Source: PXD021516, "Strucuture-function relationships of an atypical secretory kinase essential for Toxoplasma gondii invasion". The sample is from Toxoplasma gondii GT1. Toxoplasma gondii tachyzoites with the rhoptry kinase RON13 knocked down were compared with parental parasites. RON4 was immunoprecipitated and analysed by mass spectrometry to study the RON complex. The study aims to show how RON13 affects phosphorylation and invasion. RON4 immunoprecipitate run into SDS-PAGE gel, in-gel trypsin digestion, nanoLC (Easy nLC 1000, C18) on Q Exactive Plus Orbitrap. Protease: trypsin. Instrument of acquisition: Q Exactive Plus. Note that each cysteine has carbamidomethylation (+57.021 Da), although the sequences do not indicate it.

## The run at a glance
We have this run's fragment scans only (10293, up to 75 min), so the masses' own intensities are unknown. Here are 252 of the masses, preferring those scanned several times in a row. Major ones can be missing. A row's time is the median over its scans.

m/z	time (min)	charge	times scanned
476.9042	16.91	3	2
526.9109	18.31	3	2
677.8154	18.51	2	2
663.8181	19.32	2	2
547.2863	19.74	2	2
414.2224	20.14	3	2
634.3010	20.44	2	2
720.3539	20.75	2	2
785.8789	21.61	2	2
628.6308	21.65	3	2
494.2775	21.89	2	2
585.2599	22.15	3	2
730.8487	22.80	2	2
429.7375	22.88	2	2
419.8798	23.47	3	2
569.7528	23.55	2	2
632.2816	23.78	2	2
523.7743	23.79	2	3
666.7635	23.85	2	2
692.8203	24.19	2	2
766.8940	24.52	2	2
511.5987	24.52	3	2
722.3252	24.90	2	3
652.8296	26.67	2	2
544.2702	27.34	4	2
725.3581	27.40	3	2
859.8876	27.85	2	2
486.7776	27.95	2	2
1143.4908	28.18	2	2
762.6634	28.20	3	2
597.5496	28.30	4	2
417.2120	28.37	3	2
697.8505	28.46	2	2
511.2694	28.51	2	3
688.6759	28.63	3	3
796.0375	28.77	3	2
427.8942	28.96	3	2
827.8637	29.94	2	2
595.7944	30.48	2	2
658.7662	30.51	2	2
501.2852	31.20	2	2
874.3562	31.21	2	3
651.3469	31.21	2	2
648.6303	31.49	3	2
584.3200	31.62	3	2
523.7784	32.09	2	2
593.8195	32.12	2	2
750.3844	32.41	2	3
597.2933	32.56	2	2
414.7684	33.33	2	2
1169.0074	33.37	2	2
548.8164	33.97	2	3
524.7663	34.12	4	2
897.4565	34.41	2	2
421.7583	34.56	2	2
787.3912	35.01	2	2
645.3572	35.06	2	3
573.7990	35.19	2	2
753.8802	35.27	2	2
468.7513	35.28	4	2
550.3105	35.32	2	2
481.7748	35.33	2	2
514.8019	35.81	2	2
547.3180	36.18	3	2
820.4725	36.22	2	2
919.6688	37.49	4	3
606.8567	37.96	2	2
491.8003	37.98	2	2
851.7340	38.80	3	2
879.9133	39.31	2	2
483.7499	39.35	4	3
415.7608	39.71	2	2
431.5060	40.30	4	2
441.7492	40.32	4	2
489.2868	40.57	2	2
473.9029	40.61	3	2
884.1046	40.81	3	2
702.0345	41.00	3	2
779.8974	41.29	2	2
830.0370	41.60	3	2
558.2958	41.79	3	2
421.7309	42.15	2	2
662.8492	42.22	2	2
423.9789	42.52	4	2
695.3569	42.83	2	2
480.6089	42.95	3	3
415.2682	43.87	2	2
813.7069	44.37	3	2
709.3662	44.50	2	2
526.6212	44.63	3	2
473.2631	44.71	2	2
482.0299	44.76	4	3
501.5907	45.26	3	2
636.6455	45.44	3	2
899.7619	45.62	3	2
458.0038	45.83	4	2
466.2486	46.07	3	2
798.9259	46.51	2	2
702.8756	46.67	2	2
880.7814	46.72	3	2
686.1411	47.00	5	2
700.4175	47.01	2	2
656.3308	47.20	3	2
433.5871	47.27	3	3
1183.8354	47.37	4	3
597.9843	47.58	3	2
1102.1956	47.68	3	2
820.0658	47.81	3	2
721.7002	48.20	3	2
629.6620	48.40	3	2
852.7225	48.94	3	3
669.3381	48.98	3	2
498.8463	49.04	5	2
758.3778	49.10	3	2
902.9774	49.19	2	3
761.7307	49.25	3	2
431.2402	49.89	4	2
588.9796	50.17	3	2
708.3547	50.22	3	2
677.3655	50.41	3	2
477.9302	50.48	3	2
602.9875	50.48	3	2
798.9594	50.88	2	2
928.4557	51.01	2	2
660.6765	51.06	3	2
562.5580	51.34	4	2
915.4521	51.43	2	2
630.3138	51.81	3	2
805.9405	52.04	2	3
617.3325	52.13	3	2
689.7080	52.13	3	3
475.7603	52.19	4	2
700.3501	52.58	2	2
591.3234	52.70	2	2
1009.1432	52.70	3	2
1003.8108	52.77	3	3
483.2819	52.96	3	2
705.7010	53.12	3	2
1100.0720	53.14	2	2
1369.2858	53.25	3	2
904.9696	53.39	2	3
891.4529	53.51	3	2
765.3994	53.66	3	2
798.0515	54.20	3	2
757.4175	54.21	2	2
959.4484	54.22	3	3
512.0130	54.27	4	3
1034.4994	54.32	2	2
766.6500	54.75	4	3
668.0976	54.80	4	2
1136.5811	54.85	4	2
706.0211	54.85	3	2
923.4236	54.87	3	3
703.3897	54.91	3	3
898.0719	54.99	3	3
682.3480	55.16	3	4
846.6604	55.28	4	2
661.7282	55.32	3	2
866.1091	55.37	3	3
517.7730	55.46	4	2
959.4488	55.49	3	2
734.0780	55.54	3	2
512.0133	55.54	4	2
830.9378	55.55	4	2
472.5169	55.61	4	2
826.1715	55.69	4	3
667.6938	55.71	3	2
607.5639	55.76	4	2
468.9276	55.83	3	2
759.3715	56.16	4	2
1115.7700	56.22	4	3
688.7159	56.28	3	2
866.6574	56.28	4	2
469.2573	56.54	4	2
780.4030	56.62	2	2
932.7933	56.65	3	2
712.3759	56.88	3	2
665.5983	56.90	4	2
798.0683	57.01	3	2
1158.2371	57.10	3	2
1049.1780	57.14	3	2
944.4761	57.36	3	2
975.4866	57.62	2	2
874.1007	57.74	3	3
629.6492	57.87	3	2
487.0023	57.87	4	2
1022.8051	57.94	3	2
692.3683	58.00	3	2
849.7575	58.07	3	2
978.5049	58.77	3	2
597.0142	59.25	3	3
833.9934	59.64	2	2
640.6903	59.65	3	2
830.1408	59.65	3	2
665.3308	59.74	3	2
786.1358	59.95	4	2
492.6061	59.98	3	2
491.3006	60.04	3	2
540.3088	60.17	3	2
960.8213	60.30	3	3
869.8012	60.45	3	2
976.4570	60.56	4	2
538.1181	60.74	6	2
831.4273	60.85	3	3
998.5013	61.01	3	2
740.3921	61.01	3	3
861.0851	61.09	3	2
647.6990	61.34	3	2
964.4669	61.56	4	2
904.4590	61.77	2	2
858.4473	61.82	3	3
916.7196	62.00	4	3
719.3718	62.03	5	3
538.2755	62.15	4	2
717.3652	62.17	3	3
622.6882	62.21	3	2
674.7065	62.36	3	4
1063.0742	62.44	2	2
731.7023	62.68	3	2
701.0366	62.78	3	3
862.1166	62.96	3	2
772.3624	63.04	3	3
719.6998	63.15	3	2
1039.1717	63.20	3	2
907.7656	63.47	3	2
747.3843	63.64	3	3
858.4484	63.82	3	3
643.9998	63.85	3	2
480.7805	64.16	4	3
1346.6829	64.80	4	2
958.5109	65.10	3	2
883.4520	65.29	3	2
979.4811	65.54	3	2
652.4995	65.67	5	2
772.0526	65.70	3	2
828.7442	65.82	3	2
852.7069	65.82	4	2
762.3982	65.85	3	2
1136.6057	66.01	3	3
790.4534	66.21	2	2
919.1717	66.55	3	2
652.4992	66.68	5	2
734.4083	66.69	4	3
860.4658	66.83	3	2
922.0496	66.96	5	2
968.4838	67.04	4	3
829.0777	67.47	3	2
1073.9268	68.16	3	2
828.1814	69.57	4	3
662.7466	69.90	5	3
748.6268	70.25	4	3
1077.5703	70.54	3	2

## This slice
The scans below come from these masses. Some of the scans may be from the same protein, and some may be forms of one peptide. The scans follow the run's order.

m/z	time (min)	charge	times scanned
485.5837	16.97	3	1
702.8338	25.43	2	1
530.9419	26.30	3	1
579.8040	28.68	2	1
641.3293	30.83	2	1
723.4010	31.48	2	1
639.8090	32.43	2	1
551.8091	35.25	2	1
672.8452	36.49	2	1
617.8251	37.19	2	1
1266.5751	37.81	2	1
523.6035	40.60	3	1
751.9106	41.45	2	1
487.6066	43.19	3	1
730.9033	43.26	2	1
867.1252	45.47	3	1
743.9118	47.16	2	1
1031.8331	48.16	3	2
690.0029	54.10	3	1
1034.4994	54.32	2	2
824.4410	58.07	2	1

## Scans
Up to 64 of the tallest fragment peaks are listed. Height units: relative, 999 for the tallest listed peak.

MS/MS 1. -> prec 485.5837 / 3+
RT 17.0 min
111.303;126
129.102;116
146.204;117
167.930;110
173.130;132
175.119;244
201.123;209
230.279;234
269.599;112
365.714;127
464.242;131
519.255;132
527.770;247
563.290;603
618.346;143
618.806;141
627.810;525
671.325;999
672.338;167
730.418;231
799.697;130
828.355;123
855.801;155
Fragment matches: 173.130 = a2; 175.119 = y1; 201.123 = b2; 519.255 = y9-NH3 2+; 527.770 = y9 2+; 563.290 = y10 2+; 618.806 = y11-H2O 2+; 627.810 = y11 2+; 671.325 = y12 2+
Peptide: LSEAPENRPTNAR
Reliability: highly likely, 90%
Close rivals: nothing close
Source protein: CDP-diacylglycerol--glycerol-3-phosphate 3-phosphatidyltransferase (TGGT1_246530, S7V174)

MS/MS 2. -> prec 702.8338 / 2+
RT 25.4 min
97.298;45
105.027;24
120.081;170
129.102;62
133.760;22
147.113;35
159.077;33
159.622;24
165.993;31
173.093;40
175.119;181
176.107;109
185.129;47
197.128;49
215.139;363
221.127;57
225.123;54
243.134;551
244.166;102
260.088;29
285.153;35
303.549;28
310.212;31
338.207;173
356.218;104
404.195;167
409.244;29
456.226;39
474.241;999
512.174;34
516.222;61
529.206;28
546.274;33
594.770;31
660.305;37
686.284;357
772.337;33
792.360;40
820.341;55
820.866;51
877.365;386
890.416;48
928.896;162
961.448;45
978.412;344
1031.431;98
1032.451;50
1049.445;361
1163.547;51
Fragment matches: 129.102 = y1-H2O; 147.113 = y1; 159.077 = internal TG; 173.093 = internal AT; 185.129 = internal IA; 215.139 = a2; 225.123 = b2-H2O; 243.134 = b2; 244.166 = y2; 338.207 = b3-H2O; 356.218 = b3; 404.195 = y3; 409.244 = b4-H2O; 516.222 = y9-H2O 2+; 820.341 = y6; 877.365 = y7; 978.412 = y8; 1031.431 = y9-H2O; 1049.445 = y9
Peptide: ELIATGCQQCPK
Reliability: almost certain, 99%
Close rivals: nothing close
Source protein: Putative U5 snRNP-associated subunit (TGGT1_205220, S7UTZ4)

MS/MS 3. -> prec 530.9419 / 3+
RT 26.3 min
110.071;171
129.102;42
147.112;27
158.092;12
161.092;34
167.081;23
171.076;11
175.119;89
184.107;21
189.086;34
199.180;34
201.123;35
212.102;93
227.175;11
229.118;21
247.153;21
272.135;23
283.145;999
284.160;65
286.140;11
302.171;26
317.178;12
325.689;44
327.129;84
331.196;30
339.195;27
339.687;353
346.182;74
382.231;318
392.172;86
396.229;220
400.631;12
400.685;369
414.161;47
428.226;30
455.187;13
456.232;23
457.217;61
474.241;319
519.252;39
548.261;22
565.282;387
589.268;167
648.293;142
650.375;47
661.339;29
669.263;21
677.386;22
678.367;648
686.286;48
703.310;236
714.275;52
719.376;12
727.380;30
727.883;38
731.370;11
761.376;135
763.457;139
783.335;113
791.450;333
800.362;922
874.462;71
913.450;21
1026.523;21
Fragment matches: 110.071 = imm(H); 158.092 = y1-NH3; 175.119 = y1; 184.107 = internal PN-CO; 199.180 = internal II-CO; 201.123 = internal DI-CO; 212.102 = internal PN; 227.175 = internal II; 229.118 = internal DI; 272.135 = y2-NH3; 283.145 = b5 2+; 327.129 = internal PND; 339.687 = b6 2+; 346.182 = y3; 392.172 = y7-NH3 2+; 396.229 = b7 2+; 400.685 = y7 2+; 428.226 = internal GRVD; 455.187 = internal PNDQ; 456.232 = y4-H2O; 457.217 = y4-NH3; 474.241 = y4; 548.261 = b5-NH3; 565.282 = b5; 589.268 = y5; 650.375 = a6; 661.339 = b6-NH3; 678.367 = b6; 686.286 = y6-NH3; 703.310 = y6; 727.380 = y13 2+; 727.883 = y13 2+ iso1; 763.457 = a7; 783.335 = y7-NH3; 791.450 = b7; 800.362 = y7; 913.450 = y8; 1026.523 = y9
Peptide: HGRVDIIPNDQGNR
Reliability: almost certain, 99%
Close rivals: nothing close
Source protein: Chaperonin protein BiP (TGGT1_311720, A0A125YJG4)

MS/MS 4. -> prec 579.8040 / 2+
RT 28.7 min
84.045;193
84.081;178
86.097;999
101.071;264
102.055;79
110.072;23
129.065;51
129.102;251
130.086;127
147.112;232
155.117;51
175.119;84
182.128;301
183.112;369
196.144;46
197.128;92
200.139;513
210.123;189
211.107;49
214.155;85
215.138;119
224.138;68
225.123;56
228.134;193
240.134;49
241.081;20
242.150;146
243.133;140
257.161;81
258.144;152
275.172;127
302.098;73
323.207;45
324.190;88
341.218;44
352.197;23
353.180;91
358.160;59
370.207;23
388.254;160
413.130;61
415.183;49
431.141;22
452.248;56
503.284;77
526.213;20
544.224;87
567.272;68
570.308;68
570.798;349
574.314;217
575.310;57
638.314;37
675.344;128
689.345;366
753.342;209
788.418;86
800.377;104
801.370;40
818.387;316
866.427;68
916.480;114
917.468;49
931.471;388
Fragment matches: 84.045 = imm(E-H2O); 84.081 = imm(K-NH3); 86.097 = imm(L/I); 101.071 = a1; 102.055 = imm(E); 129.102 = y1-H2O; 130.086 = y1-NH3; 147.112 = y1; 200.139 = a2; 210.123 = b2-H2O; 211.107 = b2-NH3; 214.155 = internal LQ-CO; 215.138 = internal LE-CO; 225.123 = internal LE-H2O; 228.134 = b2; 242.150 = internal LQ; 243.133 = internal LE; 257.161 = y2-H2O; 258.144 = y2-NH3; 275.172 = y2; 302.098 = internal DAD; 323.207 = b3-H2O; 324.190 = b3-NH3; 341.218 = b3; 358.160 = internal LED; 388.254 = y3; 415.183 = internal DADL; 431.141 = internal EDAD; 452.248 = b4-H2O; 503.284 = y4; 567.272 = b5-H2O; 570.798 = prec-H2O 2+; 574.314 = y5; 638.314 = b6-H2O; 689.345 = y6; 753.342 = b7-H2O; 800.377 = y7-H2O; 818.387 = y7; 866.427 = b8-H2O; 931.471 = y8
Peptide: QVLEDADLQK
Reliability: almost certain, 99%
Close rivals: nothing close
Source protein: Chaperonin protein BiP (TGGT1_311720, A0A125YJG4)

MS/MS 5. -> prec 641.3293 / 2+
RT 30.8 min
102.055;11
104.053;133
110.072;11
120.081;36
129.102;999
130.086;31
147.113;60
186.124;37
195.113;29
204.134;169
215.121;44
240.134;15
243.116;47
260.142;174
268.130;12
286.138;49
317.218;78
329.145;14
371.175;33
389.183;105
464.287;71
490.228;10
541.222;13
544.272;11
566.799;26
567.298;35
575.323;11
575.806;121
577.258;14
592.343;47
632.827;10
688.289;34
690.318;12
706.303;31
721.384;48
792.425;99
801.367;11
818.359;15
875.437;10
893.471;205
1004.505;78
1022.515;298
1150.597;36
Fragment matches: 102.055 = imm(E); 104.053 = imm(M); 120.081 = imm(F); 129.102 = y1-H2O; 130.086 = y1-NH3; 147.113 = y1; 186.124 = y2-H2O; 204.134 = y2; 243.116 = b2-NH3; 260.142 = b2; 317.218 = y3; 329.145 = internal AEQ; 371.175 = b3-H2O; 389.183 = b3; 464.287 = y4; 490.228 = b4; 566.799 = y10-H2O 2+; 567.298 = y10-NH3 2+; 575.323 = y5-NH3; 575.806 = y10 2+; 592.343 = y5; 690.318 = b6; 721.384 = y6; 792.425 = y7; 818.359 = b7; 893.471 = y8; 1004.505 = y9-H2O; 1022.515 = y9; 1150.597 = y10
Peptide: MKETAEQFLGK
Reliability: almost certain, 99%
Close rivals: nothing close
Source protein: Chaperonin protein BiP (TGGT1_311720, A0A125YJG4)

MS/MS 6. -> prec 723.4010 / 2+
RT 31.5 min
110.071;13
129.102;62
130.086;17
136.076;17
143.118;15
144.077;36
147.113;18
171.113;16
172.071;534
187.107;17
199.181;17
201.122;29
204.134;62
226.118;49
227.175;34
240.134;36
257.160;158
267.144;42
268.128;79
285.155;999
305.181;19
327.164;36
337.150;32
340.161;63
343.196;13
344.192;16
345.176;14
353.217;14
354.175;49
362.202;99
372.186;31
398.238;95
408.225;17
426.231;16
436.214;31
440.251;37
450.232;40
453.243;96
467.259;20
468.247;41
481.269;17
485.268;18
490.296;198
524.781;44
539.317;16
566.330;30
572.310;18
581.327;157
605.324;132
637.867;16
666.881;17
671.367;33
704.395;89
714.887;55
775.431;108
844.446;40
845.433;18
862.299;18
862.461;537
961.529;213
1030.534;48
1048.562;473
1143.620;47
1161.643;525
Fragment matches: 129.102 = y1-H2O; 130.086 = y1-NH3; 143.118 = internal GI-CO; 144.077 = a2; 147.113 = y1; 171.113 = internal GI; 172.071 = b2; 187.107 = y2-NH3; 199.181 = internal IL-CO; 201.122 = internal LS; 204.134 = y2; 227.175 = internal IL; 257.160 = a3; 267.144 = b3-H2O; 268.128 = b3-NH3; 285.155 = b3; 305.181 = y3; 343.196 = internal VDK; 344.192 = y4-H2O; 345.176 = y4-NH3; 362.202 = y4; 398.238 = b4; 467.259 = b5-H2O; 468.247 = b5-NH3; 481.269 = y10 2+; 485.268 = b5; 490.296 = y5; 524.781 = y11 2+; 566.330 = b6-H2O; 581.327 = y12 2+; 605.324 = y6; 637.867 = y13 2+; 671.367 = b7; 704.395 = y7; 714.887 = prec-NH3 2+; 775.431 = y8; 844.446 = y9-H2O; 845.433 = y9-NH3; 862.461 = y9; 961.529 = y10; 1048.562 = y11; 1161.643 = y12
Peptide: NGILSVSAVDKGTGK
Reliability: almost certain, 99%
Close rivals: nothing close
Source protein: Chaperonin protein BiP (TGGT1_311720, A0A125YJG4)

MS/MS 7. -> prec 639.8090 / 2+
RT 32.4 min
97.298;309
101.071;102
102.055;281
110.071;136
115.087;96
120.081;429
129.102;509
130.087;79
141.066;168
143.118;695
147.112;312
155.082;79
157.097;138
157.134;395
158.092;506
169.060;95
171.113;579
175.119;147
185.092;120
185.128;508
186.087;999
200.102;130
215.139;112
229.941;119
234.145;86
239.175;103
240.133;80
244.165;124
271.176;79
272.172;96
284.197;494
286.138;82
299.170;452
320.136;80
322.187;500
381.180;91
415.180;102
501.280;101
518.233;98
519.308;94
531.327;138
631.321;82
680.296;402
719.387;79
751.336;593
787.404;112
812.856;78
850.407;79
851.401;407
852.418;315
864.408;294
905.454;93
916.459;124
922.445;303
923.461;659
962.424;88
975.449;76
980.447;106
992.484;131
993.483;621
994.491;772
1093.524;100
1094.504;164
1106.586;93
Fragment matches: 102.055 = imm(E); 110.071 = imm(H); 129.102 = y1-H2O; 130.087 = y1-NH3; 147.112 = y1; 158.092 = a2; 169.060 = b2-NH3; 186.087 = b2; 271.176 = a3; 299.170 = b3; 381.180 = y3; 518.233 = y4; 631.321 = y5; 787.404 = y7-CH4SO; 851.401 = y7; 962.424 = y8-H2O; 980.447 = y8; 1093.524 = y9
Peptide: NALEGYLHSM(ox)K
Reliability: almost certain, 99%
Close rivals: nothing close
Source protein: Chaperonin protein BiP (TGGT1_311720, A0A125YJG4)
Probably mixed in: GILAADESTGTIK (2+), giving 171.113 = b2; 284.197 = b3; 519.308 = y5; 850.407 = y8; 992.484 = y10

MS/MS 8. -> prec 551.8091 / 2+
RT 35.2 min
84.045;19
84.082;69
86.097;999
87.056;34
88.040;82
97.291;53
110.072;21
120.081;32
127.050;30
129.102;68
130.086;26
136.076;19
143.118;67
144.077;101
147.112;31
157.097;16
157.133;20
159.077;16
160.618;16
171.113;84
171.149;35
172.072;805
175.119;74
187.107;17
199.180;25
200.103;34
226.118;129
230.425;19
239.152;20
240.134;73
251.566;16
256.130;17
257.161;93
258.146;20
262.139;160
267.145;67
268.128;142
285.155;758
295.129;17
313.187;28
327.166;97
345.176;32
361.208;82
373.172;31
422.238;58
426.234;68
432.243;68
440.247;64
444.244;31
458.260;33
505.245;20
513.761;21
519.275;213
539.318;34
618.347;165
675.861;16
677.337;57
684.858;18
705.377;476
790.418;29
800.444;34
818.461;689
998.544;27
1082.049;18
Compared with scan 6, this peptide measures about 343.18 Da lighter. Shared peaks include that scan's b2, b3 and y1. Moved by the same mass: that scan's y6 to 262.139 (y2 here), y7 to 361.208 (y3 here), y8 to 432.243 (y4 here), y9 to 519.275 (y5 here), y10 to 618.347 (y6 here).
Fragment matches: 84.082 = imm(K-NH3); 86.097 = imm(L/I); 87.056 = a1; 88.040 = imm(D); 129.102 = y1-H2O; 130.086 = y1-NH3; 143.118 = internal GI-CO; 144.077 = a2; 147.112 = y1; 159.077 = internal SA; 171.113 = internal GI; 172.072 = b2; 187.107 = internal SV; 240.134 = internal VSA-H2O; 257.161 = a3; 258.146 = internal VSA; 262.139 = y2; 267.145 = b3-H2O; 268.128 = b3-NH3; 285.155 = b3; 345.176 = internal SVSA; 361.208 = y3; 373.172 = internal SAVD; 432.243 = y4; 519.275 = y5; 618.347 = y6; 705.377 = y7; 800.444 = y8-H2O; 818.461 = y8
Peptide: NGILSVSAVDK
Reliability: almost certain, 99%
Close rivals: nothing close
Source protein: Chaperonin protein BiP (TGGT1_311720, A0A125YJG4)

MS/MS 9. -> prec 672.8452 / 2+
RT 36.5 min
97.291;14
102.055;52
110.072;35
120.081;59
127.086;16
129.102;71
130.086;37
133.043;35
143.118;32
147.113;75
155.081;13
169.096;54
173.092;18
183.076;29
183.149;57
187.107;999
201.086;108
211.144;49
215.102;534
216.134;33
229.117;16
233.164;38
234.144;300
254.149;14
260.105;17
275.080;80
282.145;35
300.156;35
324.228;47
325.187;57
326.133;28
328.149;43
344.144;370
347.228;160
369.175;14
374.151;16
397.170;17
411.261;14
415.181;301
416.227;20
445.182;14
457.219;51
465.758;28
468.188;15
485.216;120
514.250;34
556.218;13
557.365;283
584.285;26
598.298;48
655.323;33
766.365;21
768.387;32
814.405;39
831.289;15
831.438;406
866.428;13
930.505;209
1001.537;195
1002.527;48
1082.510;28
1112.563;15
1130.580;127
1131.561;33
Fragment matches: 102.055 = imm(E); 129.102 = y1-H2O; 130.086 = y1-NH3; 133.043 = imm(C(cam)); 147.113 = y1; 173.092 = internal EA-CO; 183.076 = internal EA-H2O; 183.149 = internal PI-CO; 187.107 = a2; 201.086 = internal EA; 211.144 = internal PI; 215.102 = b2; 216.134 = y2-H2O; 229.117 = internal VE; 234.144 = y2; 260.105 = internal VC; 275.080 = internal CN; 282.145 = internal VEA-H2O; 300.156 = internal VEA; 324.228 = internal PII; 325.187 = internal NPI; 326.133 = b3-H2O; 344.144 = b3; 347.228 = y3; 374.151 = internal VCN; 397.170 = b4-H2O; 411.261 = internal PIIS; 415.181 = b4; 416.227 = y7 2+; 445.182 = internal AVCN; 465.758 = y8 2+; 485.216 = internal CNPI; 514.250 = b5; 557.365 = y5; 814.405 = y7-NH3; 831.438 = y7; 930.505 = y8; 1001.537 = y9; 1130.580 = y10
Peptide: DVEAVCNPIISK
Reliability: almost certain, 99%
Close rivals: nothing close
Source protein: Chaperonin protein BiP (TGGT1_311720, A0A125YJG4)

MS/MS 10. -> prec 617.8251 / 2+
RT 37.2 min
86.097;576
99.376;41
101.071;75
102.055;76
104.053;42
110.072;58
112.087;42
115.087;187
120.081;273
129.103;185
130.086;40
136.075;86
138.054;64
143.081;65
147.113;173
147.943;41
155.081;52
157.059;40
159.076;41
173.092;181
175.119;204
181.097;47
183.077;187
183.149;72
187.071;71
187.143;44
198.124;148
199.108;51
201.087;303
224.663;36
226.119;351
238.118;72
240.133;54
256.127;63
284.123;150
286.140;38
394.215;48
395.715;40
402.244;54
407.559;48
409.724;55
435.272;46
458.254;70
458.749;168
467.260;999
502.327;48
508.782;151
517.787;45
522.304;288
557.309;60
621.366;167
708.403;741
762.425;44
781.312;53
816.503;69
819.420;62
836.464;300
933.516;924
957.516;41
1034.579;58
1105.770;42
Fragment matches: 86.097 = imm(L/I); 101.071 = imm(Q); 102.055 = a1; 112.087 = imm(R-NH3); 120.081 = imm(F); 173.092 = a2; 175.119 = y1; 181.097 = internal TP-H2O; 183.077 = b2-H2O; 198.124 = internal PQ-CO; 199.108 = internal TP; 201.087 = b2; 226.119 = internal PQ; 284.123 = b3-H2O; 409.724 = y7-H2O 2+; 435.272 = y3; 458.254 = y8-H2O 2+; 458.749 = y8-NH3 2+; 467.260 = y8 2+; 508.782 = y9-H2O 2+; 517.787 = y9 2+; 522.304 = y4; 621.366 = y5; 708.403 = y6; 836.464 = y7; 933.516 = y8
Peptide: EATPQSVSFLR
Reliability: almost certain, 99%
Close rivals: nothing close
Source protein: Inner membrane complex protein 24 (TGGT1_258470, A0A125YLP8)

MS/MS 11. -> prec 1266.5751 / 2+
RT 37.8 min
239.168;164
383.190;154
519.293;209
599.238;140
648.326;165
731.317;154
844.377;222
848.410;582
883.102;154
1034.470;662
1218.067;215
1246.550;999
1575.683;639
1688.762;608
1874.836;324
Fragment matches: 383.190 = b4-H2O; 519.293 = y4; 648.326 = y5; 731.317 = y13 2+; 844.377 = b7; 848.410 = y7; 1034.470 = y9; 1246.550 = y11; 1575.683 = y14; 1688.762 = y15; 1874.836 = y16
Peptide: VTEAQEWLNTNPDADAEETRDK
Reliability: highly likely, 90%
Close rivals: nothing close
Source protein: Chaperonin protein BiP (TGGT1_311720, A0A125YJG4)

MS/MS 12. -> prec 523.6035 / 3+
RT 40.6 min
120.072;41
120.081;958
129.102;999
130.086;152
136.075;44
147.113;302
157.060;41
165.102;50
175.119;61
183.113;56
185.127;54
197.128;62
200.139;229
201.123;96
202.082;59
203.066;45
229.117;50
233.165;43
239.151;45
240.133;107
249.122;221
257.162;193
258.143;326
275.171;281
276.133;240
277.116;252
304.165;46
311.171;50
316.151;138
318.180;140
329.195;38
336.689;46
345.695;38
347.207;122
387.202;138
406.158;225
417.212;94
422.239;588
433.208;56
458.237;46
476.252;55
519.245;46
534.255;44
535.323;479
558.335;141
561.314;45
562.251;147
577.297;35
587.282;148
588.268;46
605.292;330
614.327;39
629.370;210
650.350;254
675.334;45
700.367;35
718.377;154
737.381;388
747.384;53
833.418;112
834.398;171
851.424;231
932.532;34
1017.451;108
Fragment matches: 120.081 = imm(F); 129.102 = y1-H2O; 130.086 = y1-NH3; 147.113 = y1; 165.102 = b3-H2O 2+; 183.113 = b2-NH3; 200.139 = b2; 201.123 = internal DL-CO; 202.082 = internal NS; 203.066 = internal SD; 229.117 = internal DL; 249.122 = internal FE-CO; 257.162 = y2-H2O; 258.143 = y2-NH3; 275.171 = y2; 276.133 = internal FQ; 277.116 = internal FE; 316.151 = internal SDL; 329.195 = b3-H2O; 347.207 = b3; 406.158 = internal FEE; 417.212 = y7-H2O 2+; 422.239 = y3; 458.237 = b4-H2O; 476.252 = b4; 519.245 = internal FEEL; 534.255 = internal KFEE; 535.323 = y4; 577.297 = a5; 587.282 = b5-H2O; 588.268 = b5-NH3; 605.292 = b5; 650.350 = y5; 700.367 = b6-H2O; 718.377 = b6; 737.381 = y6; 833.418 = y7-H2O; 834.398 = y7-NH3; 851.424 = y7; 1017.451 = b9-NH3
Peptide: AKFEELNSDLFQK
Reliability: almost certain, 99%
Close rivals: nothing close
Source protein: Chaperonin protein BiP (TGGT1_311720, A0A125YJG4)

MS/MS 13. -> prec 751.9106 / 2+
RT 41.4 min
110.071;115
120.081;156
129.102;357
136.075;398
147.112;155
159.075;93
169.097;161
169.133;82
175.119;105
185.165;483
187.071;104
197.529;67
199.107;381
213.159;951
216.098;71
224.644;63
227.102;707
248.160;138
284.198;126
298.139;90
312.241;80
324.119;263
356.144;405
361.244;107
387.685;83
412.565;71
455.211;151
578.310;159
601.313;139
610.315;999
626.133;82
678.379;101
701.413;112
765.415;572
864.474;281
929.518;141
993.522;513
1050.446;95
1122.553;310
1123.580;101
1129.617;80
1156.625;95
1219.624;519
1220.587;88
Fragment matches: 129.102 = y1-H2O; 147.112 = y1; 159.075 = internal SA; 169.097 = internal AP; 185.165 = a2; 199.107 = internal PE-CO; 213.159 = b2; 227.102 = internal PE; 248.160 = y2; 284.198 = b3; 298.139 = internal APE; 356.144 = internal PEE; 361.244 = y3; 455.211 = internal PEEV; 578.310 = y11-CH4SO 2+; 601.313 = y11-H2O 2+; 610.315 = y11 2+; 678.379 = y6; 701.413 = y7-CH4SO; 765.415 = y7; 864.474 = y8; 993.522 = y9; 1122.553 = y10; 1219.624 = y11
Peptide: VLAPEEVSAM(ox)VLTK
Reliability: almost certain, 99%
Close rivals: nothing close
Source protein: Chaperonin protein BiP (TGGT1_311720, A0A125YJG4)

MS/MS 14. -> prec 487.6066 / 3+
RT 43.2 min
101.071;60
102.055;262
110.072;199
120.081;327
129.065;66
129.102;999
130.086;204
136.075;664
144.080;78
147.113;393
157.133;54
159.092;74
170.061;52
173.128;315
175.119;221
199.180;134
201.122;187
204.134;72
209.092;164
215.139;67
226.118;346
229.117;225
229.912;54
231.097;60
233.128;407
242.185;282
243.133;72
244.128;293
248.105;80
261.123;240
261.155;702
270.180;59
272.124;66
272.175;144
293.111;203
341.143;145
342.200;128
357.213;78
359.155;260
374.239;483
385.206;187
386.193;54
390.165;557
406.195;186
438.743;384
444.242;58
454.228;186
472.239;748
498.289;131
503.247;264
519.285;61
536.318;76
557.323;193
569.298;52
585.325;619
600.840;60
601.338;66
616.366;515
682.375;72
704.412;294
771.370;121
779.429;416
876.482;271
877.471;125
Fragment matches: 102.055 = imm(E); 129.102 = y1-H2O; 130.086 = y1-NH3; 136.075 = imm(Y); 147.113 = y1; 201.122 = internal DL-CO; 215.139 = internal EI-CO; 226.118 = b2-H2O; 229.117 = internal DL; 233.128 = internal PY-CO; 243.133 = internal EI; 244.128 = b2; 261.123 = internal PY; 261.155 = y2; 293.111 = internal YE; 341.143 = b3-H2O; 342.200 = internal DLL; 357.213 = y3-NH3; 359.155 = b3; 374.239 = y3; 390.165 = internal PYE; 406.195 = internal YEI; 438.743 = y7 2+; 444.242 = a4; 454.228 = b4-H2O; 472.239 = b4; 503.247 = internal LPYE; 585.325 = b5; 616.366 = y5; 682.375 = b6; 779.429 = y6; 876.482 = y7
Peptide: DKDLLPYEIINK
Reliability: almost certain, 99%
Close rivals: nothing close
Source protein: Chaperonin protein BiP (TGGT1_311720, A0A125YJG4)

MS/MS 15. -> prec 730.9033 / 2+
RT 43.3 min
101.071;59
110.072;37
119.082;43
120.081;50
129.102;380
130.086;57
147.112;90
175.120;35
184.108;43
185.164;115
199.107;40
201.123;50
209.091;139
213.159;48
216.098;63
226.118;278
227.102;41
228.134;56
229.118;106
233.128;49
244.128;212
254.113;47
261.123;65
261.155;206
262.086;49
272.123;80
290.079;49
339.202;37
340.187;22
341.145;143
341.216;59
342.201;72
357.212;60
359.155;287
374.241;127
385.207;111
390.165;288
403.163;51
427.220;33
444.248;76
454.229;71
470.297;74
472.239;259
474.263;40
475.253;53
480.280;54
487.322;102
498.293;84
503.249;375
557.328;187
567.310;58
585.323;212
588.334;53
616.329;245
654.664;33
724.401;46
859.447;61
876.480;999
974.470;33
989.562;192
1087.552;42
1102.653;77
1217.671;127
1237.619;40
The same neutral mass as scan 14, in a different charge state and at about the same time. The peaks in common include scan 14's b2, b3, b4, b5, y1, y2, y3 and y7.
Fragment matches: 129.102 = y1-H2O; 130.086 = y1-NH3; 147.112 = y1; 201.123 = internal DL-CO; 226.118 = b2-H2O; 227.102 = b2-NH3; 228.134 = internal IN; 229.118 = internal DL; 233.128 = internal PY-CO; 244.128 = b2; 261.123 = internal PY; 261.155 = y2; 341.145 = b3-H2O; 341.216 = internal IIN; 342.201 = internal DLL; 357.212 = y3-NH3; 359.155 = b3; 374.241 = y3; 390.165 = internal PYE; 454.229 = b4-H2O; 470.297 = y4-NH3; 472.239 = b4; 487.322 = y4; 503.249 = internal LPYE; 557.328 = a5; 567.310 = b5-H2O; 585.323 = b5; 616.329 = internal PYEII; 859.447 = y7-NH3; 876.480 = y7; 989.562 = y8; 1102.653 = y9; 1217.671 = y10
Peptide: DKDLLPYEIINK
Reliability: almost certain, 99%
Close rivals: nothing close
Source protein: Chaperonin protein BiP (TGGT1_311720, A0A125YJG4)

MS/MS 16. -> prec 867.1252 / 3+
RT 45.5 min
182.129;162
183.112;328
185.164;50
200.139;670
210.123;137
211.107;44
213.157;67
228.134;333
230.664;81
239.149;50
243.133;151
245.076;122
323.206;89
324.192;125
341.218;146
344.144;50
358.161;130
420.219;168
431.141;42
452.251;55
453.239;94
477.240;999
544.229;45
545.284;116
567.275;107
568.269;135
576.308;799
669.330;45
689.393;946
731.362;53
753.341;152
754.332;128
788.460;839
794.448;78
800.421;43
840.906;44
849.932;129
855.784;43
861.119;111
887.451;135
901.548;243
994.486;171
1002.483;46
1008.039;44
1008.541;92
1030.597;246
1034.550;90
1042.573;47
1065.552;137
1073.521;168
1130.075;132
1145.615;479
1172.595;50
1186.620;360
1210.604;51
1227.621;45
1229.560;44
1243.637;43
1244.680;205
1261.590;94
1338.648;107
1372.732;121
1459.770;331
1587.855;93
Compared with scan 4, this peptide measures about 1440.76 Da heavier. Recurring here: that scan's b2 and b3. Moved by the same mass: that scan's y1 to 1587.855 (y15 here).
Fragment matches: 185.164 = internal VL-CO; 200.139 = a2; 210.123 = b2-H2O; 211.107 = b2-NH3; 213.157 = internal VL; 228.134 = b2; 243.133 = internal LE; 245.076 = internal ED; 323.206 = b3-H2O; 324.192 = b3-NH3; 341.218 = b3; 344.144 = internal VDE; 358.161 = internal LED; 420.219 = y4; 431.141 = internal EDAD; 452.251 = b4-H2O; 477.240 = y5; 567.275 = b5-H2O; 576.308 = y6; 689.393 = y7; 753.341 = b7-H2O; 788.460 = y8; 840.906 = b15-H2O 2+; 861.119 = prec-H2O 3+; 901.548 = y9; 994.486 = b9-H2O; 1008.039 = y19 2+; 1008.541 = y19 2+ iso1; 1065.552 = y20 2+; 1130.075 = y21 2+; 1145.615 = y11; 1186.620 = y22 2+; 1227.621 = b11; 1244.680 = y12; 1338.648 = b12-NH3; 1372.732 = y13; 1459.770 = y14; 1587.855 = y15
Peptide: QVLEDADLQKSQVDEIVLVGGSTR
Reliability: almost certain, 99%
Close rivals: nothing close
Source protein: Chaperonin protein BiP (TGGT1_311720, A0A125YJG4)

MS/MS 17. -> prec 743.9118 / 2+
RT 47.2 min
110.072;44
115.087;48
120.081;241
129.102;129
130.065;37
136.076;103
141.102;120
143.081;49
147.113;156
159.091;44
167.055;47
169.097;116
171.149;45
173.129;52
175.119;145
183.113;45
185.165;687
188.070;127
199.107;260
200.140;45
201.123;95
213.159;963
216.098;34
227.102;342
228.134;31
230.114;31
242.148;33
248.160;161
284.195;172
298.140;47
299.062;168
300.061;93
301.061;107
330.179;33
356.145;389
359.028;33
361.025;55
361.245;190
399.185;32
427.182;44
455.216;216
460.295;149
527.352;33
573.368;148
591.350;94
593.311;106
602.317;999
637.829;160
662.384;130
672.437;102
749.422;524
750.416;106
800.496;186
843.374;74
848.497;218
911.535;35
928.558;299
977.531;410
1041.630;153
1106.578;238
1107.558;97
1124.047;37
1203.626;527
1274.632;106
Against scan 13, the neutral mass is about 16.00 Da lighter. Shared peaks include that scan's b2, b3, y1, y2 and y3. Shifted by that mass: scan 13's y6 to 662.384, y7 to 749.422, y9 to 977.531, y10 to 1106.578, y11 to 1203.626.
Fragment matches: 129.102 = y1-H2O; 141.102 = internal AP-CO; 147.113 = y1; 169.097 = internal AP; 185.165 = a2; 199.107 = internal PE-CO; 213.159 = b2; 227.102 = internal PE; 248.160 = y2; 284.195 = b3; 298.140 = internal APE; 356.145 = internal PEE; 361.245 = y3; 427.182 = internal APEE; 455.216 = internal PEEV; 591.350 = y5; 593.311 = y11-H2O 2+; 602.317 = y11 2+; 637.829 = y12 2+; 662.384 = y6; 749.422 = y7; 848.497 = y8; 977.531 = y9; 1106.578 = y10; 1203.626 = y11
Peptide: VLAPEEVSAMVLTK
Reliability: almost certain, 99%
Close rivals: nothing close
Source protein: Chaperonin protein BiP (TGGT1_311720, A0A125YJG4)

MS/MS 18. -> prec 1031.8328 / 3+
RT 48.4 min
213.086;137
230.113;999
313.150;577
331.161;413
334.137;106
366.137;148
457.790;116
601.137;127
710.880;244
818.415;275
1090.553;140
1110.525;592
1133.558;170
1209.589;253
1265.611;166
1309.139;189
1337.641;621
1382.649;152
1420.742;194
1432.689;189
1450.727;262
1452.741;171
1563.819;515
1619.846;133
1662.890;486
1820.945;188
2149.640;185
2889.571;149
Fragment matches: 213.086 = b2-NH3; 230.113 = b2; 313.150 = b3-H2O; 331.161 = b3; 818.415 = y7; 1110.525 = y9; 1209.589 = y10; 1337.641 = y11; 1432.689 = y25 2+; 1450.727 = y12; 1563.819 = y13; 1662.890 = y14; 1820.945 = y16
Peptide: TQTFSTYSDNQSAVLIQVYEGERPMTK
Reliability: highly likely, 90%
Close rivals: nothing close
Source protein: Chaperonin protein BiP (TGGT1_311720, A0A125YJG4)

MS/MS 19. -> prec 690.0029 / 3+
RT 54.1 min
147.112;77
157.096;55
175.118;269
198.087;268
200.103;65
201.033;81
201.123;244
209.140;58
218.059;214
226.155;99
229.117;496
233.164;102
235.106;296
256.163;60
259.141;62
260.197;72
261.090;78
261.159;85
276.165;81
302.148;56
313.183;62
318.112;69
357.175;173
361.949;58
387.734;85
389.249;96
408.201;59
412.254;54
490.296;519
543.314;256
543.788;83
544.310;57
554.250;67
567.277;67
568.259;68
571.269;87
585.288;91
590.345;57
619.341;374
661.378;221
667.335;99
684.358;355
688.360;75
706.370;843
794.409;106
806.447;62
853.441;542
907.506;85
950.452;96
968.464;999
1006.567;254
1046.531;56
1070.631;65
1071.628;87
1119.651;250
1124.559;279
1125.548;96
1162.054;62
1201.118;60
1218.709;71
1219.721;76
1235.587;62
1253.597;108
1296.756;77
Fragment matches: 157.096 = internal GV; 175.118 = y1; 201.123 = a2; 229.117 = b2; 235.106 = internal FS; 259.141 = y2-NH3; 261.090 = internal ME; 276.165 = y2; 318.112 = internal MEG; 357.175 = internal ENL; 389.249 = y3; 490.296 = y4; 571.269 = b5; 619.341 = y5; 684.358 = b6; 688.360 = y6-H2O; 706.370 = y6; 853.441 = y7; 950.452 = y8-H2O; 968.464 = y8; 1124.559 = y10; 1235.587 = y11-H2O; 1253.597 = y11
Peptide: VEVENLMEGVDFSETLTR
Reliability: almost certain, 99%
Close rivals: nothing close
Source protein: Chaperonin protein BiP (TGGT1_311720, A0A125YJG4)
Probably mixed in: GCATFLAQVIVLNHPGEIK (3+), giving 147.112 = y1; 218.059 = b2; 260.197 = y2; 543.314 = y5; 794.409 = y7; 1006.567 = y9; 1119.651 = y10; 1218.709 = y11

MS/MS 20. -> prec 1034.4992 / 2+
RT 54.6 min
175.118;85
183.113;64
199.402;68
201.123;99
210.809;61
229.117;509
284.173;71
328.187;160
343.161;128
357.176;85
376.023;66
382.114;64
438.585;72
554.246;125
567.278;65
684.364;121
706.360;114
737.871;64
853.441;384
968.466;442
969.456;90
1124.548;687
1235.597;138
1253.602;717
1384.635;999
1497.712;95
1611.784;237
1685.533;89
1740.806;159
Same neutral mass as scan 19, in a different charge state and at about the same time. Recurring here: scan 19's b2, b6, y1, y6, y7, y8, y10 and y11.
Fragment matches: 175.118 = y1; 201.123 = a2; 229.117 = b2; 328.187 = b3; 343.161 = internal VEN; 357.176 = internal ENL; 554.246 = b5-NH3; 684.364 = b6; 706.360 = y6; 853.441 = y7; 968.466 = y8; 1124.548 = y10; 1235.597 = y11-H2O; 1253.602 = y11; 1384.635 = y12; 1497.712 = y13; 1611.784 = y14; 1740.806 = y15
Peptide: VEVENLMEGVDFSETLTR
Reliability: almost certain, 99%
Close rivals: nothing close
Source protein: Chaperonin protein BiP (TGGT1_311720, A0A125YJG4)

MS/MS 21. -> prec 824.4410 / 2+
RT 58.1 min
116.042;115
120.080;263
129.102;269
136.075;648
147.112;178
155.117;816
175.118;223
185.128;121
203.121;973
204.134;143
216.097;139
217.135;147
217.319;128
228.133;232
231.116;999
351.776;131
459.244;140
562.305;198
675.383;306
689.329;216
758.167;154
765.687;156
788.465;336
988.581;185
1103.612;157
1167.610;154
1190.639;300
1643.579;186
Fragment matches: 129.102 = y1-H2O; 147.112 = y1; 203.121 = a2; 204.134 = y2; 228.133 = internal LN; 231.116 = b2; 562.305 = y5; 675.383 = y6; 788.465 = y7; 988.581 = y9; 1103.612 = y10; 1190.639 = y11
Peptide: VMLNSDSLLLNLMGK
Reliability: almost certain, 99%
Close rivals: nothing close
Source protein: Prohibitin (TGGT1_233100, A0A125YWW3)

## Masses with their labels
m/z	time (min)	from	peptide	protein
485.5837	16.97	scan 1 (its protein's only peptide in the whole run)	LSEAPENRPTNAR	CDP-diacylglycerol--glycerol-3-phosphate 3-phosphatidyltransferase (S7V174) (rests on one peptide)
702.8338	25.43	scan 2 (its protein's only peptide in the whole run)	ELIATGCQQCPK	Putative U5 snRNP-associated subunit (S7UTZ4) (rests on one peptide)
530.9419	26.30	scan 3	HGRVDIIPNDQGNR	Chaperonin protein BiP (A0A125YJG4)
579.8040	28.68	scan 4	QVLEDADLQK	Chaperonin protein BiP (A0A125YJG4)
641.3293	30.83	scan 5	MKETAEQFLGK	Chaperonin protein BiP (A0A125YJG4)
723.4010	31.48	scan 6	NGILSVSAVDKGTGK	Chaperonin protein BiP (A0A125YJG4)
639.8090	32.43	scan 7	NALEGYLHSM(ox)K	Chaperonin protein BiP (A0A125YJG4)
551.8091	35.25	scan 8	NGILSVSAVDK	Chaperonin protein BiP (A0A125YJG4)
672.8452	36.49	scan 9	DVEAVCNPIISK	Chaperonin protein BiP (A0A125YJG4)
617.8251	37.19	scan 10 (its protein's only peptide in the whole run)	EATPQSVSFLR	Inner membrane complex protein 24 (A0A125YLP8) (rests on one peptide)
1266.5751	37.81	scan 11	VTEAQEWLNTNPDADAEETRDK	Chaperonin protein BiP (A0A125YJG4)
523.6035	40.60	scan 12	AKFEELNSDLFQK	Chaperonin protein BiP (A0A125YJG4)
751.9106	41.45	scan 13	VLAPEEVSAM(ox)VLTK	Chaperonin protein BiP (A0A125YJG4)
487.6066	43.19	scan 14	DKDLLPYEIINK	Chaperonin protein BiP (A0A125YJG4)
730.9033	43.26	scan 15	DKDLLPYEIINK	Chaperonin protein BiP (A0A125YJG4)
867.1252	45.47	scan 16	QVLEDADLQKSQVDEIVLVGGSTR	Chaperonin protein BiP (A0A125YJG4)
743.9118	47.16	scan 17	VLAPEEVSAMVLTK	Chaperonin protein BiP (A0A125YJG4)
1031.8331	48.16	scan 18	TQTFSTYSDNQSAVLIQVYEGERPMTK	Chaperonin protein BiP (A0A125YJG4)
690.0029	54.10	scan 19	VEVENLMEGVDFSETLTR	Chaperonin protein BiP (A0A125YJG4)
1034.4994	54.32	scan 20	VEVENLMEGVDFSETLTR	Chaperonin protein BiP (A0A125YJG4)
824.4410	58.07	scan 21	VMLNSDSLLLNLMGK	Prohibitin (A0A125YWW3)

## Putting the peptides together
- Scans 3, 4, 5, 6, 7, 8, 9, 11, 12, 13, 14, 15, 16, 17, 18, 19 and 20: 14 peptides of Chaperonin protein BiP (TGGT1_311720, A0A125YJG4). These scans cover residues 58-71, 121-132, 148-172, 315-345, 352-375, 455-481, 513-527, 570-580, 605-626 and 629-640 of its 668 residues.